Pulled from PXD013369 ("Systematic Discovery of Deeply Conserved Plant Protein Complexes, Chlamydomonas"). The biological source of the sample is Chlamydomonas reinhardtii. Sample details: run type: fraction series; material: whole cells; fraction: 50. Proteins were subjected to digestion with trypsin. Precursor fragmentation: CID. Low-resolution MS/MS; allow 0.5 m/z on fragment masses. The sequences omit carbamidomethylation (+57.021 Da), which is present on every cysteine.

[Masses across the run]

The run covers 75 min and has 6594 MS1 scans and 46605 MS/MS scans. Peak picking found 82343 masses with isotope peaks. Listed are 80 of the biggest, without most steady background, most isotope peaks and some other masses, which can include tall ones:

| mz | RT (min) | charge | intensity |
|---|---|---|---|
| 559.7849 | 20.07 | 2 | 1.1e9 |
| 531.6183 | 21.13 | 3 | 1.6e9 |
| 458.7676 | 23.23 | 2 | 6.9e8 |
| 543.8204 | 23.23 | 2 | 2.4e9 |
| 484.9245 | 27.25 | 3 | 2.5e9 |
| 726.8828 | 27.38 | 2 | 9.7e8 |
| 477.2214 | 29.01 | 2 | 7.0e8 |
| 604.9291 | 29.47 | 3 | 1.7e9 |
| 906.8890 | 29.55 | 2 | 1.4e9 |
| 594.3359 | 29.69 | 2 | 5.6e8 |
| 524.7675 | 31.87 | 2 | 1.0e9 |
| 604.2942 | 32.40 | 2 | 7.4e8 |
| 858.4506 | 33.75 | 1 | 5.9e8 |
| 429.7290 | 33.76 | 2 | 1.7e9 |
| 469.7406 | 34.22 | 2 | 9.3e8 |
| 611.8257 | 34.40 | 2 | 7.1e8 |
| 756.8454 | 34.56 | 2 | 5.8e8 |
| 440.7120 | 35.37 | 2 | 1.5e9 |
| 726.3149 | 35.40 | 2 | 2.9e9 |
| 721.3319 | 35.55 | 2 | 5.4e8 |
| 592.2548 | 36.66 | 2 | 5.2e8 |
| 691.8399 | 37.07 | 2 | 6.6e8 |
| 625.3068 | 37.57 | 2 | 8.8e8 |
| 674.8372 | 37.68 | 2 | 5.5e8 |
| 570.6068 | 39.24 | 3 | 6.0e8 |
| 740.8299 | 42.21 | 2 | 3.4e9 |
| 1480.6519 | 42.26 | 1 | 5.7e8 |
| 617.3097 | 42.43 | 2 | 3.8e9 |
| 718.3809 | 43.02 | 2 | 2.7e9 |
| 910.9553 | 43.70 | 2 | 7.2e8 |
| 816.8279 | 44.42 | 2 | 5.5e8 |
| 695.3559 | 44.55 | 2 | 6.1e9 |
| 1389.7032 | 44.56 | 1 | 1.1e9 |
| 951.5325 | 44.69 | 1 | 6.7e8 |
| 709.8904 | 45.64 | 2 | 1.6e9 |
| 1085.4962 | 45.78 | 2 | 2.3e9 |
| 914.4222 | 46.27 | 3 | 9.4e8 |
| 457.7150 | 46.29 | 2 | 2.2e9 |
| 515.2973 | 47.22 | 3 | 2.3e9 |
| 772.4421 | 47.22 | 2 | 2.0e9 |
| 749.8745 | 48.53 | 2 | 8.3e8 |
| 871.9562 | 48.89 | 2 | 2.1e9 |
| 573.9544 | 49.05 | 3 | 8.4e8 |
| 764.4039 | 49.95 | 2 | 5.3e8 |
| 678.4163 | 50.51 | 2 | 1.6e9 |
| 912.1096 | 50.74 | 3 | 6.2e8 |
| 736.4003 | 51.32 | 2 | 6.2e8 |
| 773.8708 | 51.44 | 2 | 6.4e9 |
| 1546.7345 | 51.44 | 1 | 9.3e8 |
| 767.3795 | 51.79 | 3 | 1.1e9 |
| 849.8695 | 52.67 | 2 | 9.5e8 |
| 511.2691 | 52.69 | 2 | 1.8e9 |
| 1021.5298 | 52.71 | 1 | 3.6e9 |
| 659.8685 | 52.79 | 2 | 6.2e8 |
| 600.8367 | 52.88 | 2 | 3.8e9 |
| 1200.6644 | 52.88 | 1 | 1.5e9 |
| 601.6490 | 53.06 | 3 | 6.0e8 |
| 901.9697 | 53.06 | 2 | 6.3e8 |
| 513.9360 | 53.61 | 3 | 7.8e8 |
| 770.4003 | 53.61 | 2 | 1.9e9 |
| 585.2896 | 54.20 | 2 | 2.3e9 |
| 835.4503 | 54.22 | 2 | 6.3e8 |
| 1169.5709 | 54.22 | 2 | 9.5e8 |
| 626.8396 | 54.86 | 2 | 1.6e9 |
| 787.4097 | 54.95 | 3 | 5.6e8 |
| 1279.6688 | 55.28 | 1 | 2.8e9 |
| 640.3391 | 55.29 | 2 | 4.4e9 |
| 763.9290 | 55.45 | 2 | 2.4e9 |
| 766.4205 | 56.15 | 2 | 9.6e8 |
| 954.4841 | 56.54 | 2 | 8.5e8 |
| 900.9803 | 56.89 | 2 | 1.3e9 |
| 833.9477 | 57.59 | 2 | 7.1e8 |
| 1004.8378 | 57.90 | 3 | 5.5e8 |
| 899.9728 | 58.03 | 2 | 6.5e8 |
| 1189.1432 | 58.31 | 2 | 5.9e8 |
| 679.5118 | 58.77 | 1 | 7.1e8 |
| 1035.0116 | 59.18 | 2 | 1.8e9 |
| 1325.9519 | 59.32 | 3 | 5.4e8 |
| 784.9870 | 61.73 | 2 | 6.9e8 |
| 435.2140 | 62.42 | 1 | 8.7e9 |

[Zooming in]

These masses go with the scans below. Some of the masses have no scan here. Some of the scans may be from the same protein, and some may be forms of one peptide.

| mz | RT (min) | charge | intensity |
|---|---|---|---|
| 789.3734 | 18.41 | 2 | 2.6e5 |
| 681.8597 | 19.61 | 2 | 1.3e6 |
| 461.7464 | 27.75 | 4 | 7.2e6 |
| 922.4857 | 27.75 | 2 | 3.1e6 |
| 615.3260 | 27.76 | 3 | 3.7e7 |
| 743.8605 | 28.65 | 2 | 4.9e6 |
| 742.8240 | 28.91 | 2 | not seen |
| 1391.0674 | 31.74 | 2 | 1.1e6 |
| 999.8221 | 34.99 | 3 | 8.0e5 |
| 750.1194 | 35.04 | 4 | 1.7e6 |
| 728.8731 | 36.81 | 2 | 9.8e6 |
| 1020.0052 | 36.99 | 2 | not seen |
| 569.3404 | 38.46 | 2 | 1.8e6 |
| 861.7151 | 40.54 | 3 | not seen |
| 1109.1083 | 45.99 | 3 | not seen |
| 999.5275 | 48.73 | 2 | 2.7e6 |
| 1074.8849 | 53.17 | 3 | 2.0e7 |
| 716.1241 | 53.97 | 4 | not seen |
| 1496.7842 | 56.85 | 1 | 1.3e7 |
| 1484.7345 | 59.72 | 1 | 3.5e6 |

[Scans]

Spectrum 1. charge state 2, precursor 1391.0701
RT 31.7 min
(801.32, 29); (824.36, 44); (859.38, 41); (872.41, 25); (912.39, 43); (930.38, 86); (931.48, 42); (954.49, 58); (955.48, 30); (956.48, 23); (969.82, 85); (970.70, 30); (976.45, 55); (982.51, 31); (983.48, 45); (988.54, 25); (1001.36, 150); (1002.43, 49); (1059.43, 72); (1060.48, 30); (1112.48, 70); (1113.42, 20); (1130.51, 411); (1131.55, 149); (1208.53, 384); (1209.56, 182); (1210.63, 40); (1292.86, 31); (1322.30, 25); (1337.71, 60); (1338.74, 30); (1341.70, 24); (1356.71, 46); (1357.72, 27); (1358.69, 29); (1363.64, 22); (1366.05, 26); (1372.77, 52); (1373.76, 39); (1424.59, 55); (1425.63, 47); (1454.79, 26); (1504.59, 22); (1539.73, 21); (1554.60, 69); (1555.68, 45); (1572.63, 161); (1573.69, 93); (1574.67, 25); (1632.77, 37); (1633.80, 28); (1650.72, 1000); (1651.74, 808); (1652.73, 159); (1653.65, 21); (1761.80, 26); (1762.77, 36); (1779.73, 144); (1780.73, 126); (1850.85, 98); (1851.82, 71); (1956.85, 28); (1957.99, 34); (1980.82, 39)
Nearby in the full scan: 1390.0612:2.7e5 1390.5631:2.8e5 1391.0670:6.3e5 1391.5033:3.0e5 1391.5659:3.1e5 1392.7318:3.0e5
Interpretation: AAAAEEEEEAEPESEPESASDASMADK with an M+1 precursor
Assignment confidence: 90%
From: Sec20 C-terminal domain-containing protein (CHLRE_02g090650v5, A0A2K3E180)
Fragment matches: 801.32: b8, 824.36: y8, 912.39: b9-H2O, 930.38: b9, 931.48: b9 isotope, 982.51: y10, 983.48: b10-H2O, 1001.36: b10, 1002.43: b10 isotope, 1112.48: b11-H2O, 1130.51: b11, 1131.55: b11 isotope, 1208.53: y12, 1337.71: y13, 1338.74: y13 isotope, 1356.71: b13, 1357.72: b13 isotope, 1424.59: y14, 1554.60: b15-H2O, 1555.68: b15-H2O isotope, 1572.63: b15, 1573.69: b15 isotope, 1632.77: y16-H2O, 1633.80: y16-H2O isotope, 1650.72: y16, 1651.74: y16 isotope, 1761.80: y17-H2O, 1762.77: y17-NH3, 1779.73: y17, 1850.85: y18, 1851.82: y18 isotope, 1956.85: b19, 1957.99: b19 isotope

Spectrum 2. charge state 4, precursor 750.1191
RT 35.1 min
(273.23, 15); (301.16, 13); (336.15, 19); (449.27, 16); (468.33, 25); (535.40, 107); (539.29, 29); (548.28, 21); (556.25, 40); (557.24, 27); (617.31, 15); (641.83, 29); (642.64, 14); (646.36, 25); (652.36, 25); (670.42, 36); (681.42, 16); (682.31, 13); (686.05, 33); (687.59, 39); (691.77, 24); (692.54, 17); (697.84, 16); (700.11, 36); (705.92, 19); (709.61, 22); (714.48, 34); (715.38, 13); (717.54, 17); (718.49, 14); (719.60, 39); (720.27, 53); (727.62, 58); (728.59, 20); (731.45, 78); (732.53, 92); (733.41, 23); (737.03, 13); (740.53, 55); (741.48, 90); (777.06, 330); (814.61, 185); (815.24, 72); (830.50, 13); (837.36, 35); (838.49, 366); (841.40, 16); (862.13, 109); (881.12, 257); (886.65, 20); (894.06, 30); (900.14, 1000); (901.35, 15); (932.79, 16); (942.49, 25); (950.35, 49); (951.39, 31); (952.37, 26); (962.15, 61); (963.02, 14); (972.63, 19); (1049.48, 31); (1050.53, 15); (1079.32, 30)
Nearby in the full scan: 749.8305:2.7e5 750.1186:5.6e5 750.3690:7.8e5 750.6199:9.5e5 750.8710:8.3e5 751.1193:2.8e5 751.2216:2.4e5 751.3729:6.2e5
Interpretation: SGGVGGAAIGNPHPVQGLQMGASTHVCPQGR
Assignment confidence: 99%
From: Rab proteins geranylgeranyltransferase component A (CHLRE_10g425550v5, A0A2K3D9H1)
Fragment matches: 539.29: b8-H2O, 652.36: b9-H2O, 670.42: b9, 777.06: y22(3+) or b18-NH3(2+), 814.61: y23(3+), 838.49: y24(3+), 862.13: y25(3+), 881.12: y26(3+), 900.14: y27(3+), 962.15: y18(2+), 1079.32: y20(2+)

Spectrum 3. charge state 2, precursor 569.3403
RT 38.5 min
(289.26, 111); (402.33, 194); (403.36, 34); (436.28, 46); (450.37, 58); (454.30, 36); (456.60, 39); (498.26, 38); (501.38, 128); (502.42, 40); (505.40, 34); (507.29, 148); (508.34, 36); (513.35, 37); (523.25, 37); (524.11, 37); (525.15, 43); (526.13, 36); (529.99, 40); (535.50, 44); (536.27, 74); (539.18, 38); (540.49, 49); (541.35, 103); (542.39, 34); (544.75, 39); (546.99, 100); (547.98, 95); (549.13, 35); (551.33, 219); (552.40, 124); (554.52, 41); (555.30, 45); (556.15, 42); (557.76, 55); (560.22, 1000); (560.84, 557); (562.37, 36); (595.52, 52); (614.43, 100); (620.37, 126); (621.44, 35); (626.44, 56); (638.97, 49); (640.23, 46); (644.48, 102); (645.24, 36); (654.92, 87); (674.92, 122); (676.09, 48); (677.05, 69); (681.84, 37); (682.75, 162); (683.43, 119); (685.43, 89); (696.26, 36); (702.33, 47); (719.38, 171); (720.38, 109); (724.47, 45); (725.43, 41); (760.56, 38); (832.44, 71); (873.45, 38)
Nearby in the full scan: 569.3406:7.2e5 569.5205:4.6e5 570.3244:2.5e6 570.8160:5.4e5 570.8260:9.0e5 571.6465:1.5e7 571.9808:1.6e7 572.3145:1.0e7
Interpretation: QPVQALVLGGR
Assignment confidence: 99%
From: Rab proteins geranylgeranyltransferase component A (CHLRE_10g425550v5, A0A2K3D9H1)
Fragment matches: 289.26: y3, 402.33: y4, 403.36: y4 isotope, 436.28: b4-NH3, 501.38: y5, 502.42: y5 isotope, 507.29: b5-NH3, 508.34: b5-NH3 isotope, 560.22: precursor-H2O(2+), 614.43: y6, 620.37: b6-NH3, 621.44: b6-NH3 isotope, 685.43: y7, 719.38: b7-NH3

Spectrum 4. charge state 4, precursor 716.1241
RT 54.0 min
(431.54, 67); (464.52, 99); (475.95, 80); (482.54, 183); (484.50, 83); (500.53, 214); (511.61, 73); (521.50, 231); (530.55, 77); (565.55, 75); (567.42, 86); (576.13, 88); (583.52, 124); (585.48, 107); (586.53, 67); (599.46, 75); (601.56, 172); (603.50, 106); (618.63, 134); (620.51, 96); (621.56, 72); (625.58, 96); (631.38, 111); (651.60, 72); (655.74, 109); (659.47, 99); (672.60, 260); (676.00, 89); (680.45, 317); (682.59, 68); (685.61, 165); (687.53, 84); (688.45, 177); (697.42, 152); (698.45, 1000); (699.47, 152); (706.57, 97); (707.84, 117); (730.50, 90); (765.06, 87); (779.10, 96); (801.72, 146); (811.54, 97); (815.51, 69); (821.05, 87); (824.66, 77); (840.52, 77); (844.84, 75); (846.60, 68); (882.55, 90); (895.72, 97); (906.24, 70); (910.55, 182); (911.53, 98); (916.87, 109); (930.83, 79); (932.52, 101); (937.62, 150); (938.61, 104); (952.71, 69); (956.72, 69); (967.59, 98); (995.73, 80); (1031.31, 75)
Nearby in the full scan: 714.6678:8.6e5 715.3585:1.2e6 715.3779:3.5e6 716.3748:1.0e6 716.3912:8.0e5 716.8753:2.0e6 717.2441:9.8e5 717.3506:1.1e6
Interpretation: GRPITPEQAAEVNAAAAAAAEAAAQEALAK
Assignment confidence: 90%
From: Sec20 C-terminal domain-containing protein (CHLRE_02g090650v5, A0A2K3E180)
Fragment matches: 475.95: b9(2+), 625.58: b12(2+), 659.47: y6, 682.59: b13(2+), 730.50: y7, 824.66: b17(2+), 895.72: b19(2+), 932.52: b9-H2O, 956.72: y21(2+), 995.73: b21(2+), 1031.31: b22(2+)

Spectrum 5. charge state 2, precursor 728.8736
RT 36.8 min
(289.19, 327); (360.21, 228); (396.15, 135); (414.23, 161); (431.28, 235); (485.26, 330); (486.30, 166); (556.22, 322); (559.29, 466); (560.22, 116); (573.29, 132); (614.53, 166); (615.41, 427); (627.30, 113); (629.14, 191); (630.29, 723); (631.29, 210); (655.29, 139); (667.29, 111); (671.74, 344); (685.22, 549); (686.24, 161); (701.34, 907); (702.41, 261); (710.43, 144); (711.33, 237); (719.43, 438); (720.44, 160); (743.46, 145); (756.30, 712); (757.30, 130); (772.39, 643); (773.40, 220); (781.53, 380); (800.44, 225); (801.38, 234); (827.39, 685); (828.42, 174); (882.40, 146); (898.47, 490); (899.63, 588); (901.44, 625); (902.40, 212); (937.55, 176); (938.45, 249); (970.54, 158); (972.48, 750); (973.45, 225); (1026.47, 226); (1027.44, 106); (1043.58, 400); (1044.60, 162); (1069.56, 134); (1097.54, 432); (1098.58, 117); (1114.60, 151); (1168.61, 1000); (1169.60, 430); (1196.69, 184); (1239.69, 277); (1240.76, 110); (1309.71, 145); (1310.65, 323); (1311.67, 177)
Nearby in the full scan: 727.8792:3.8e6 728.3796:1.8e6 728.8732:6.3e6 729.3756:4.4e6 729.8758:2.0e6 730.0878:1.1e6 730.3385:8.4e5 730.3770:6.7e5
Interpretation: AEAAAAAEAAAQAAAAK
Assignment confidence: 99%
From: Sec20 C-terminal domain-containing protein (CHLRE_02g090650v5, A0A2K3E180)
Fragment matches: 289.19: y3, 360.21: y4, 396.15: b5-H2O, 414.23: b5, 431.28: y5, 485.26: b6, 556.22: b7, 559.29: y6, 560.22: y6 isotope, 630.29: y7, 631.29: y7 isotope, 667.29: b8-H2O, 685.22: b8, 686.24: b8 isotope, 701.34: y8, 702.41: y8 isotope, 756.30: b9, 757.30: b9 isotope, 772.39: y9, 773.40: y9 isotope, 827.39: b10, 828.42: b10 isotope, 898.47: b11, 901.44: y10, 902.40: y10 isotope, 972.48: y11, 973.45: y11 isotope, 1026.47: b12, 1027.44: b12 isotope, 1043.58: y12, 1044.60: y12 isotope, 1069.56: a13, 1097.54: b13, 1098.58: b13 isotope, 1114.60: y13, 1168.61: b14, 1169.60: b14 isotope, 1239.69: b15 or y15-NH3, 1310.65: b16, 1311.67: b16 isotope

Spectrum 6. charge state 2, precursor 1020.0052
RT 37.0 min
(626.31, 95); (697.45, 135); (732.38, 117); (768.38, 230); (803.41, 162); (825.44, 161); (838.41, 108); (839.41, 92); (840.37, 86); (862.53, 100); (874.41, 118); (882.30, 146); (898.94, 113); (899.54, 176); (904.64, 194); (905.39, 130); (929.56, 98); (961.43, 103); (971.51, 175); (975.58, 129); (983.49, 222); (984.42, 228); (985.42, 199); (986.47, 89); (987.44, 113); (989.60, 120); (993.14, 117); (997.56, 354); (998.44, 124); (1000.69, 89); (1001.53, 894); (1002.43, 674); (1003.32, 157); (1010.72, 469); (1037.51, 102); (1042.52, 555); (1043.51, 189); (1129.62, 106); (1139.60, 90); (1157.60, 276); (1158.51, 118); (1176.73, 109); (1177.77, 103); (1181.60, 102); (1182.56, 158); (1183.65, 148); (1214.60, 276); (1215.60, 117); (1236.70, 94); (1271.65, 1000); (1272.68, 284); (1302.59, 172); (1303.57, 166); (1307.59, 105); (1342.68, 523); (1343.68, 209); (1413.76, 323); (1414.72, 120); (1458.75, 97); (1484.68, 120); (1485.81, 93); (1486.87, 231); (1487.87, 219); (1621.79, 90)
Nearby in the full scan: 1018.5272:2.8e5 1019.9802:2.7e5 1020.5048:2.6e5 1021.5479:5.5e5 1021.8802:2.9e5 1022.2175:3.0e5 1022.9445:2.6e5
Interpretation: LLEQAAAAGGDPAAAQAEADAK
Assignment confidence: 90%
From: Uncharacterized protein (CHLRE_07g345500v5, A0A2K3DKY9)
Fragment matches: 626.31: b6, 697.45: b7, 732.38: y7, 768.38: b8, 803.41: y8, 825.44: b9, 874.41: y9, 997.56: b11, 998.44: b11 isotope, 1010.72: precursor-H2O(2+), 1042.52: y11, 1043.51: y11 isotope, 1139.60: y12-H2O, 1157.60: y12, 1158.51: y12 isotope, 1214.60: y13, 1215.60: y13 isotope, 1236.70: b14, 1271.65: y14, 1272.68: y14 isotope, 1307.59: b15, 1342.68: y15, 1343.68: y15 isotope, 1413.76: y16, 1414.72: y16 isotope, 1484.68: y17, 1485.81: y17 isotope

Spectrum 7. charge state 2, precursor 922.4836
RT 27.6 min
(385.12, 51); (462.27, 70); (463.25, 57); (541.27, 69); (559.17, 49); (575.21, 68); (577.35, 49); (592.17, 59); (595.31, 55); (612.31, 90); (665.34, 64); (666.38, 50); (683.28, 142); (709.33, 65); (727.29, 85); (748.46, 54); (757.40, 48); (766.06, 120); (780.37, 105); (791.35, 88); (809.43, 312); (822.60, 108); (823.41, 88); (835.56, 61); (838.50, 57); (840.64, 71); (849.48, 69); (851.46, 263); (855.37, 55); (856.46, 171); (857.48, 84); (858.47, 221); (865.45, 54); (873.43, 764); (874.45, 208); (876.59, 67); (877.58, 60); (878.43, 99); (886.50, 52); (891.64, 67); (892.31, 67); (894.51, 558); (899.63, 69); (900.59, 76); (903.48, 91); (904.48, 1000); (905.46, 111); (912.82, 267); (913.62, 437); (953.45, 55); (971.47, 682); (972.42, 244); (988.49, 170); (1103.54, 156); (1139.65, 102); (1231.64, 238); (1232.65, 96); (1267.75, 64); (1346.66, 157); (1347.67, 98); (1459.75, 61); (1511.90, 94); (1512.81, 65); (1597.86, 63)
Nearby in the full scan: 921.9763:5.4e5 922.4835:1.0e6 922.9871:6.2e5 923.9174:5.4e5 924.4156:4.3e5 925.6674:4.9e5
Interpretation: VTLALDKDDPAKEDSVK
Assignment confidence: 99%
From: Uncharacterized protein (CHLRE_05g243800v5, A8I5A0)
Fragment matches: 385.12: b4, 577.35: y5, 595.31: b6-H2O, 766.06: y14(2+), 822.60: y15(2+), 838.50: b8-H2O, 849.48: b16(2+), 855.37: y8-H2O, 856.46: b8, 857.48: b8 isotope, 873.43: y8, 874.45: y8 isotope, 913.62: precursor-H2O(2+), 953.45: b9-H2O, 971.47: b9, 972.42: b9 isotope, 988.49: y9, 1103.54: y10, 1139.65: b11, 1231.64: y11, 1232.65: y11 isotope, 1267.75: b12, 1346.66: y12, 1347.67: y12 isotope, 1459.75: y13, 1511.90: b14

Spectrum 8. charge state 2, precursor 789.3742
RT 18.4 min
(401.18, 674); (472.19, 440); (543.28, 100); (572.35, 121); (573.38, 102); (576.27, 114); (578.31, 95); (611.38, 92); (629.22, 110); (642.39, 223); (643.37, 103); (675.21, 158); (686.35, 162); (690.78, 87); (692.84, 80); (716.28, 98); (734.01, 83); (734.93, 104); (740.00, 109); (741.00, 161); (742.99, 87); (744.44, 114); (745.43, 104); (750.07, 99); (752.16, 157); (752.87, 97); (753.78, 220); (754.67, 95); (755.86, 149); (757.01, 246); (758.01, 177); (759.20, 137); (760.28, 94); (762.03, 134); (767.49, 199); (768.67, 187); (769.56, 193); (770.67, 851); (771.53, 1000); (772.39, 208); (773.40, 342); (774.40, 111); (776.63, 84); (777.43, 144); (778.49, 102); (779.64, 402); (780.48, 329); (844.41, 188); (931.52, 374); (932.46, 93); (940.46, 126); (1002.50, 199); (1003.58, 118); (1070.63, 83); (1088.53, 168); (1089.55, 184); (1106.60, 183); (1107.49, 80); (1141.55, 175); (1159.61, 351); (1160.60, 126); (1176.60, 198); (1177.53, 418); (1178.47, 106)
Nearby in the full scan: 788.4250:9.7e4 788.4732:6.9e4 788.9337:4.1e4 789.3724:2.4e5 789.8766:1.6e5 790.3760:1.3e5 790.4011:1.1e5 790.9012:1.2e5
Interpretation: ATASASSASASDVAPER
Assignment confidence: 99%
From: Uncharacterized protein (CHLRE_07g345500v5, A0A2K3DKY9)
Fragment matches: 401.18: y3, 472.19: y4, 576.27: b7, 629.22: b8-H2O, 686.35: y6, 716.28: b9-H2O, 773.40: y7, 774.40: y7 isotope, 844.41: y8, 931.52: y9, 932.46: y9 isotope, 1002.50: y10, 1003.58: y10 isotope, 1088.53: b13-H2O, 1089.55: y11, 1106.60: b13, 1107.49: b13 isotope, 1159.61: b14-H2O or y12-NH3, 1176.60: y12, 1177.53: b14, 1178.47: b14 isotope

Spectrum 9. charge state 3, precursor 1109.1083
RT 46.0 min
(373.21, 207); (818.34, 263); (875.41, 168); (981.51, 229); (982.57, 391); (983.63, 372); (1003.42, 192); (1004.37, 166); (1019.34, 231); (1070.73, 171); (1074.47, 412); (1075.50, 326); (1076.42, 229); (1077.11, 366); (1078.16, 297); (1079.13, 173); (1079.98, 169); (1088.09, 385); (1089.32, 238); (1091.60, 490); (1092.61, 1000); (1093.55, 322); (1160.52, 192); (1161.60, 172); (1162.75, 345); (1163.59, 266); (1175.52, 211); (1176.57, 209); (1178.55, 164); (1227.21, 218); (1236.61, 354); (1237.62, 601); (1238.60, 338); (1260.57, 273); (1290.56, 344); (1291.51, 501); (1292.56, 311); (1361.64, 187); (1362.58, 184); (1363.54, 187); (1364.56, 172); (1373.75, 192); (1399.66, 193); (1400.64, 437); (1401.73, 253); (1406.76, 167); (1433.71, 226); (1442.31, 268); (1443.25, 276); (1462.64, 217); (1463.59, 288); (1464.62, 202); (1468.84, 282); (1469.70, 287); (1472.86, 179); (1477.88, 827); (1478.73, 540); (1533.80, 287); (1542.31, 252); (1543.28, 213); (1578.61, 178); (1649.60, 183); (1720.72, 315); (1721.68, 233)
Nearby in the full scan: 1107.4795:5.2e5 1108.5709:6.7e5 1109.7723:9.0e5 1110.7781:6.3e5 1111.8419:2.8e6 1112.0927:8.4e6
Interpretation: ADDEDAEEQATDATDAADTTEEEEEEAAEPK
Assignment confidence: 90%
From: Sec20 C-terminal domain-containing protein (CHLRE_02g090650v5, A0A2K3E180)
Fragment matches: 373.21: y3, 1003.42: b9, 1019.34: b20(2+), 1074.47: b10, 1075.50: b10 isotope, 1160.52: y10, 1161.60: y10 isotope, 1175.52: b11, 1290.56: y24(2+) or b12, 1361.64: b13, 1362.58: b13 isotope, 1462.64: b14

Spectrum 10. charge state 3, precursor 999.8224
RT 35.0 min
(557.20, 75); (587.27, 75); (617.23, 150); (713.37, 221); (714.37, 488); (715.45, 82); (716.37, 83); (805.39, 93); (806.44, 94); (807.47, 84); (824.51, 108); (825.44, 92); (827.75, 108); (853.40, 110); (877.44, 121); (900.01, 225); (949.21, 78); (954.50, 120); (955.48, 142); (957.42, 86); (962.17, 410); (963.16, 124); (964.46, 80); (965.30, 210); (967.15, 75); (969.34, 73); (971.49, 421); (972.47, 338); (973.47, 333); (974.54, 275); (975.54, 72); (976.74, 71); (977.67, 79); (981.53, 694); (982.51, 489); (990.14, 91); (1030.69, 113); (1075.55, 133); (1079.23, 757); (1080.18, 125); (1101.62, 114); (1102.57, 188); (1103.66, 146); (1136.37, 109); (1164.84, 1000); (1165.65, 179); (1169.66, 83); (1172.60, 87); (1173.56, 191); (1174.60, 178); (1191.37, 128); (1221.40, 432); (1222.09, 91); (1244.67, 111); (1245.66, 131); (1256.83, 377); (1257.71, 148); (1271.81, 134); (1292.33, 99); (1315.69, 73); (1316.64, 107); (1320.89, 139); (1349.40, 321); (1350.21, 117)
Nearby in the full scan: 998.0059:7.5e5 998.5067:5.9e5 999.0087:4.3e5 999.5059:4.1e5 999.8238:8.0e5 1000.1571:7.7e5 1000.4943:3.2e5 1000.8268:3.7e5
The same neutral mass as scan 2, at another charge and at about the same time. The peaks in common include that scan's y18(2+), y20(2+) and y27(3+).
Interpretation: SGGVGGAAIGNPHPVQGLQMGASTHVCPQGR
Assignment confidence: 99%
From: Rab proteins geranylgeranyltransferase component A (CHLRE_10g425550v5, A0A2K3D9H1)
Fragment matches: 557.20: b8, 587.27: b14(2+), 617.23: y5, 716.37: y6, 853.40: y7, 900.01: y27(3+), 954.50: y8, 962.17: y18(2+), 1030.69: y19(2+), 1075.55: b13, 1079.23: y20(2+), 1136.37: y21(2+), 1164.84: y22(2+), 1169.66: y11, 1172.60: b14, 1191.37: b26(2+), 1221.40: y23(2+), 1256.83: y24(2+), 1292.33: y25(2+), 1320.89: y26(2+), 1349.40: y27(2+)

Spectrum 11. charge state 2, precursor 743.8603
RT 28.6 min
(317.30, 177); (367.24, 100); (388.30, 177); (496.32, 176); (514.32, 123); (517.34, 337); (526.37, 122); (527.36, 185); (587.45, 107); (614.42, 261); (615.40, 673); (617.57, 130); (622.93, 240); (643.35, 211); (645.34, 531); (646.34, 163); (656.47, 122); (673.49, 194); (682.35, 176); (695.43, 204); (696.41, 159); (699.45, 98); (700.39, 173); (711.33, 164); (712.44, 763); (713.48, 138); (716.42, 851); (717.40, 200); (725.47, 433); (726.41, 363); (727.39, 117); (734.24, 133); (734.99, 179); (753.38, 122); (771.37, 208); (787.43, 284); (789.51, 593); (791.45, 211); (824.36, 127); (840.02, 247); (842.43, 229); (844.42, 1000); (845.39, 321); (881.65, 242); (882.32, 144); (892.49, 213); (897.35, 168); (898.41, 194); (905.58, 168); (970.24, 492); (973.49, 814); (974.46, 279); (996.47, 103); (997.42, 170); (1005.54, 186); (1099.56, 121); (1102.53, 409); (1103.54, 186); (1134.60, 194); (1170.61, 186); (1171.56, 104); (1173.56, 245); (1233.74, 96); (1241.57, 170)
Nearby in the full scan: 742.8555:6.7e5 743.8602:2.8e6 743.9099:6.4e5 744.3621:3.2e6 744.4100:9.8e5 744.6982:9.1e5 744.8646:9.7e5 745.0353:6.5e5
Interpretation: ELAAEEGAAQEAAAR
Assignment confidence: 99%
From: Sec20 C-terminal domain-containing protein (CHLRE_02g090650v5, A0A2K3E180)
Fragment matches: 317.30: y3, 367.24: b4-H2O, 388.30: y4, 496.32: b5-H2O, 514.32: b5, 517.34: y5, 587.45: y12(2+), 622.93: y13(2+), 643.35: b6, 645.34: y6, 646.34: y6 isotope, 682.35: b7-H2O, 700.39: b7, 716.42: y7, 717.40: y7 isotope, 734.99: precursor-H2O(2+), 753.38: b8-H2O, 771.37: b8, 787.43: y8, 824.36: b9-H2O, 842.43: b9, 844.42: y9, 845.39: y9 isotope, 973.49: y10, 974.46: y10 isotope, 1099.56: b11, 1102.53: y11, 1103.54: y11 isotope, 1170.61: b12, 1171.56: b12 isotope, 1173.56: y12, 1241.57: b13

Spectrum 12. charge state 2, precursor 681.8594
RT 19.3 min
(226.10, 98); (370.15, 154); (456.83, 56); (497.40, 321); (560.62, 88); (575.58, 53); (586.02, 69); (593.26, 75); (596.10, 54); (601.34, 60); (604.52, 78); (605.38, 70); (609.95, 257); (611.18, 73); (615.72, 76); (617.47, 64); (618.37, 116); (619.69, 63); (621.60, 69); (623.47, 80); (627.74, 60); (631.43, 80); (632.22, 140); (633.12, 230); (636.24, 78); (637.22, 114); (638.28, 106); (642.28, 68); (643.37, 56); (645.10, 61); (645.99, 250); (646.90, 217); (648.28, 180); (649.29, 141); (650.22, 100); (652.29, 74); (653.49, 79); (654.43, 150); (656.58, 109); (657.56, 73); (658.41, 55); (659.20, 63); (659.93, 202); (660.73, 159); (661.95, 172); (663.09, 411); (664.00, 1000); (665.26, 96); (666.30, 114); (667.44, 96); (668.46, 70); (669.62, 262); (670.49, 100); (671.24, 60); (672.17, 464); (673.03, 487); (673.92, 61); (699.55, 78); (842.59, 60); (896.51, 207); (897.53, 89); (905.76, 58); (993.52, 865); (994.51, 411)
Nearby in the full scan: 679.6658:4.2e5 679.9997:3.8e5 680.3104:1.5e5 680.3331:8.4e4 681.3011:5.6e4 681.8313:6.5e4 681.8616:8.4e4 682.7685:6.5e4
Interpretation: SGPQPPPAQAAVSR
Assignment confidence: 60%
Also possible: other - 40%
From: Rab proteins geranylgeranyltransferase component A (CHLRE_10g425550v5, A0A2K3D9H1), if the peptide is right
Fragment matches: 370.15: b4, 497.40: y10(2+), 609.95: y12(2+), 631.43: y6, 673.03: precursor-H2O(2+), 896.51: y9, 897.53: y9 isotope, 993.52: y10, 994.51: y10 isotope

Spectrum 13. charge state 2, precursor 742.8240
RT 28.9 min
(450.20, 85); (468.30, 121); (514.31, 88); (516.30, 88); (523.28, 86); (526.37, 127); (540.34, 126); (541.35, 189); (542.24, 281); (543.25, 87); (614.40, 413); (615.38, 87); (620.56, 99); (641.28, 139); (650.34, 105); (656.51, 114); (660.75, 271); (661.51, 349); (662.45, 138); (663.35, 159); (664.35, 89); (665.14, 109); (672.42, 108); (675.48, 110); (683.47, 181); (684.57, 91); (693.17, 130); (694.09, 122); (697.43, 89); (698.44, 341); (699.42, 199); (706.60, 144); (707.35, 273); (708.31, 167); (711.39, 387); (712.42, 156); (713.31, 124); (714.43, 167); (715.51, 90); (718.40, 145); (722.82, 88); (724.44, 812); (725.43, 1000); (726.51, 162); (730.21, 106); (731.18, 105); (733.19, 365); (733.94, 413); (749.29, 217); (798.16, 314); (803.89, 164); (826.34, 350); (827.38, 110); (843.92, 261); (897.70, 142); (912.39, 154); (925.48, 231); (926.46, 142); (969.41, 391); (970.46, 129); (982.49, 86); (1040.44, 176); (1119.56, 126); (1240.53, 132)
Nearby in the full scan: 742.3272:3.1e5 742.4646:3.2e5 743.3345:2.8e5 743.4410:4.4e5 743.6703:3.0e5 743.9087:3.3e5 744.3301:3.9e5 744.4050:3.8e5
Interpretation: LMAEAGYPEESCK
Assignment confidence: 90%
From: Uncharacterized protein (CHLRE_07g345500v5, A0A2K3DKY9)
Fragment matches: 516.30: b5, 523.28: y4, 718.40: b7-H2O, 733.94: precursor-H2O(2+), 749.29: y6, 912.39: y7, 969.41: y8, 970.46: y8 isotope, 1040.44: y9, 1240.53: y11

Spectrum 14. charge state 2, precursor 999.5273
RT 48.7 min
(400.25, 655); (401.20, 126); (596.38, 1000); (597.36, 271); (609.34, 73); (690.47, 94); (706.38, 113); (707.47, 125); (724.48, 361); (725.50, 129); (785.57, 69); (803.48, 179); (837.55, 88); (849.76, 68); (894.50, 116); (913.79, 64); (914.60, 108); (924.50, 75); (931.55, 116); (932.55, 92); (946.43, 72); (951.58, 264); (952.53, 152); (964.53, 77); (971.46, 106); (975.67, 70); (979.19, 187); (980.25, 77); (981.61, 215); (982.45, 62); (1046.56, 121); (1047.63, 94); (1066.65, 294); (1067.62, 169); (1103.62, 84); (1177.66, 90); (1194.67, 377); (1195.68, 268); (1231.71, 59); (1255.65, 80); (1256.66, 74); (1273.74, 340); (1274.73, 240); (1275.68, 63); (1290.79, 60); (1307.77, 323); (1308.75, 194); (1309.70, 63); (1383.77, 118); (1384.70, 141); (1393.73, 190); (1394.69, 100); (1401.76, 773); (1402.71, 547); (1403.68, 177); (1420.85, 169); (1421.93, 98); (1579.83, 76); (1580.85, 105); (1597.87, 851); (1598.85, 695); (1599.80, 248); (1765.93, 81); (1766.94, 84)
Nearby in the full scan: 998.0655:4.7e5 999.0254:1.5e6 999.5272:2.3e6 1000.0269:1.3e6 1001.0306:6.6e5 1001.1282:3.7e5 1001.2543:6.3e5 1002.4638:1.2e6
Interpretation: AVEGGYLLQDGGLQPVPAGR with an M+1 precursor
Assignment confidence: 99%
From: Rab proteins geranylgeranyltransferase component A (CHLRE_10g425550v5, A0A2K3D9H1)
Fragment matches: 400.25: y4, 401.20: y4 isotope, 596.38: y6, 597.36: y6 isotope, 690.47: b7, 706.38: y7-H2O, 707.47: y7-NH3, 724.48: y7, 725.50: y7 isotope, 785.57: b8-H2O, 803.48: b8, 837.55: y8, 849.76: y17(2+), 894.50: y9, 914.60: b9-NH3, 931.55: b9, 951.58: y10, 952.53: y10 isotope, 1046.56: b10, 1047.63: b10 isotope, 1066.65: y11, 1067.62: y11 isotope, 1103.62: b11, 1177.66: y12-NH3, 1194.67: y12, 1195.68: y12 isotope, 1255.65: b13-H2O, 1273.74: b13, 1274.73: b13 isotope, 1290.79: y13-NH3, 1307.77: y13, 1308.75: y13 isotope, 1383.77: b14-H2O, 1384.70: b14-NH3, 1401.76: b14, 1402.71: b14 isotope, 1420.85: y14, 1421.93: y14 isotope, 1579.83: b16-H2O, 1580.85: b16-NH3, 1597.87: b16, 1598.85: b16 isotope, 1765.93: b18, 1766.94: b18 isotope

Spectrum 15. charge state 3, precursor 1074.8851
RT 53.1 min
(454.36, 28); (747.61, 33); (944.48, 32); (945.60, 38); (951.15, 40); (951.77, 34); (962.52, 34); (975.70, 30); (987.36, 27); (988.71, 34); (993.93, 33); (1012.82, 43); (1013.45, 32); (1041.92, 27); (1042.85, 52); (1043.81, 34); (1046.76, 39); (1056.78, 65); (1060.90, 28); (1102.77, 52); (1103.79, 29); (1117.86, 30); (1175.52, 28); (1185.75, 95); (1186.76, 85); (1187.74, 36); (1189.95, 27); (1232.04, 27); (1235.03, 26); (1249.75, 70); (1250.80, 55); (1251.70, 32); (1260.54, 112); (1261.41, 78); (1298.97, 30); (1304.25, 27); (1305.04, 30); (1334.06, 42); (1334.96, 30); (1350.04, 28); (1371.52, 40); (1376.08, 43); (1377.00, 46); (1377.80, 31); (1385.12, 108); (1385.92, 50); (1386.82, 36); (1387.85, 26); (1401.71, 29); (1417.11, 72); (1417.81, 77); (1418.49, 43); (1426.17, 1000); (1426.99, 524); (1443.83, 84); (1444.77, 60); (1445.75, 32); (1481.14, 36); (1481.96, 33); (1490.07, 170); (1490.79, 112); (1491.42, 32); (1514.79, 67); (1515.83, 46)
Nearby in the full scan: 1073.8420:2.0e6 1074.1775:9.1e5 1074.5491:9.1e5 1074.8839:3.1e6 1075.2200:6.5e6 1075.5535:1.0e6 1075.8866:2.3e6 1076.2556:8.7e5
Interpretation: VSGKPSFGNTYSALN[+0.9840]ALAGHFNSFGATAPIPK
Assignment confidence: 60%
Also possible: VSGKPSFGN[+0.9840]TYSALNALAGHFNSFGATAPIPK - 15%; VSGKPSFGNTYSALNALAGHFN[+0.9840]SFGATAPIPK - 10%
From: Uncharacterized protein (CHLRE_05g243800v5, A8I5A0)
Fragment matches, taking the likeliest candidate: 454.36: y4, 975.70: b10, 988.71: y10, 1102.77: y11, 1103.79: y11 isotope, 1249.75: y12, 1250.80: y12 isotope, 1260.54: y25(2+), 1385.12: b28(2+), 1426.17: y28(2+), 1443.83: y14, 1444.77: y14 isotope, 1490.07: b30(2+) or y29(2+), 1514.79: y15, 1515.83: y15 isotope

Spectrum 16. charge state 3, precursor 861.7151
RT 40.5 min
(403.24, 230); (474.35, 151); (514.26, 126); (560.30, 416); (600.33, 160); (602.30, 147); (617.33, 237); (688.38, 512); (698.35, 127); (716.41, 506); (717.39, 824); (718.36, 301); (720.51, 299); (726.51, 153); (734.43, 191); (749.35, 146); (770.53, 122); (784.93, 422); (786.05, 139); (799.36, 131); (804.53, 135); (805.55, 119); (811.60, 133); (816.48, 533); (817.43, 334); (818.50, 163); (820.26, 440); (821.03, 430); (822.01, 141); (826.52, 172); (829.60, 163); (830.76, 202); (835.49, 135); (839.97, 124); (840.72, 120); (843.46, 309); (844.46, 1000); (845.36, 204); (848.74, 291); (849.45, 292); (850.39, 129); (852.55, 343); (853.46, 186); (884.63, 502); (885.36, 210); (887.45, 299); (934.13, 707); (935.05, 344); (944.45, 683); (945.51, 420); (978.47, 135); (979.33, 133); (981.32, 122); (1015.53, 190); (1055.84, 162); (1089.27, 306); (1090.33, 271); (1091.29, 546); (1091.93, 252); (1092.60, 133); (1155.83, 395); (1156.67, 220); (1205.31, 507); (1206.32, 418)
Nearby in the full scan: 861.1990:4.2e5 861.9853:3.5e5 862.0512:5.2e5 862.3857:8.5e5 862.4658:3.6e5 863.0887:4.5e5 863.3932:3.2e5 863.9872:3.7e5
Interpretation: HVEEEEVEEEEAEAGAVDQAEVR
Assignment confidence: 99%
From: Sec20 C-terminal domain-containing protein (CHLRE_02g090650v5, A0A2K3E180)
Fragment matches: 403.24: y3, 474.35: y4, 602.30: y5, 717.39: y6, 718.36: y6 isotope, 720.51: b12(2+), 784.93: b13(2+), 811.60: b14-H2O(2+), 816.48: y7, 817.43: y7 isotope, 820.26: b14(2+), 839.97: b15-H2O(2+), 848.74: b15(2+), 852.55: b7, 853.46: b7 isotope, 884.63: b16(2+), 887.45: y8, 934.13: b17(2+), 944.45: y9, 945.51: y9 isotope, 981.32: b8, 1015.53: y10, 1091.29: b20(2+), 1155.83: b21(2+), 1205.31: b22(2+)

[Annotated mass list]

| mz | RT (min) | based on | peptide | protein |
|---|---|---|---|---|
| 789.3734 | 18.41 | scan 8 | ATASASSASASDVAPER | Uncharacterized protein (A0A2K3DKY9) |
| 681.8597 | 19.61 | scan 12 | SGPQPPPAQAAVSR (uncertain) | Rab proteins geranylgeranyltransferase component A (A0A2K3D9H1), if the peptide is right |
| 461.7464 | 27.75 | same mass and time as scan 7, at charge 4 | VTLALDKDDPAKEDSVK | Uncharacterized protein (A8I5A0) |
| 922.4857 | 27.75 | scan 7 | VTLALDKDDPAKEDSVK | Uncharacterized protein (A8I5A0) |
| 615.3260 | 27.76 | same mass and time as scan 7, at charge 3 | VTLALDKDDPAKEDSVK | Uncharacterized protein (A8I5A0) |
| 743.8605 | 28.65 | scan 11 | ELAAEEGAAQEAAAR | Sec20 C-terminal domain-containing protein (A0A2K3E180) |
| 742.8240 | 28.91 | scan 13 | LMAEAGYPEESCK | Uncharacterized protein (A0A2K3DKY9) |
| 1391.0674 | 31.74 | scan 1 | AAAAEEEEEAEPESEPESASDASMADK with an M+1 precursor | Sec20 C-terminal domain-containing protein (A0A2K3E180) |
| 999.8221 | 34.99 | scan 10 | SGGVGGAAIGNPHPVQGLQMGASTHVCPQGR | Rab proteins geranylgeranyltransferase component A (A0A2K3D9H1) |
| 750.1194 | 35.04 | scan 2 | SGGVGGAAIGNPHPVQGLQMGASTHVCPQGR | Rab proteins geranylgeranyltransferase component A (A0A2K3D9H1) |
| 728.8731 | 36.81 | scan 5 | AEAAAAAEAAAQAAAAK | Sec20 C-terminal domain-containing protein (A0A2K3E180) |
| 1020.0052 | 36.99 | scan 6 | LLEQAAAAGGDPAAAQAEADAK | Uncharacterized protein (A0A2K3DKY9) |
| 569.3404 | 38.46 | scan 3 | QPVQALVLGGR | Rab proteins geranylgeranyltransferase component A (A0A2K3D9H1) |
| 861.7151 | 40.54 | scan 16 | HVEEEEVEEEEAEAGAVDQAEVR | Sec20 C-terminal domain-containing protein (A0A2K3E180) |
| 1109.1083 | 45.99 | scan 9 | ADDEDAEEQATDATDAADTTEEEEEEAAEPK | Sec20 C-terminal domain-containing protein (A0A2K3E180) |
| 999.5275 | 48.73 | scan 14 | AVEGGYLLQDGGLQPVPAGR with an M+1 precursor | Rab proteins geranylgeranyltransferase component A (A0A2K3D9H1) |
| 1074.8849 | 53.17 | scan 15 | VSGKPSFGNTYSALN[+0.9840]ALAGHFNSFGATAPIPK (uncertain) | Uncharacterized protein (A8I5A0) |
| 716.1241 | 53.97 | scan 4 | GRPITPEQAAEVNAAAAAAAEAAAQEALAK | Sec20 C-terminal domain-containing protein (A0A2K3E180) |
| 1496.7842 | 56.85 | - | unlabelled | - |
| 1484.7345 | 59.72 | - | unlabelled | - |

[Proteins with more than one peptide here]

- Scans 1, 4, 5, 9, 11 and 16: 6 peptides of Sec20 C-terminal domain-containing protein (CHLRE_02g090650v5, A0A2K3E180). These scans cover residues 1495-1524, 1531-1561, 1632-1658, 2460-2474, 2543-2559 and 2627-2649 of its 2660 residues.
- Scans 2, 3, 10 and 14: 3 peptides of Rab proteins geranylgeranyltransferase component A (CHLRE_10g425550v5, A0A2K3D9H1). These scans cover residues 181-200, 396-406 and 570-600 of its 821 residues. Scan 12 may belong here too.
- Scans 6, 8 and 13: 3 peptides of Uncharacterized protein (CHLRE_07g345500v5, A0A2K3DKY9). These scans cover residues 48-64, 164-176 and 215-236 of its 275 residues.
- Scans 7 and 15: 2 peptides of Uncharacterized protein (CHLRE_05g243800v5, A8I5A0). These scans cover residues 91-107 and 126-157 of its 178 residues.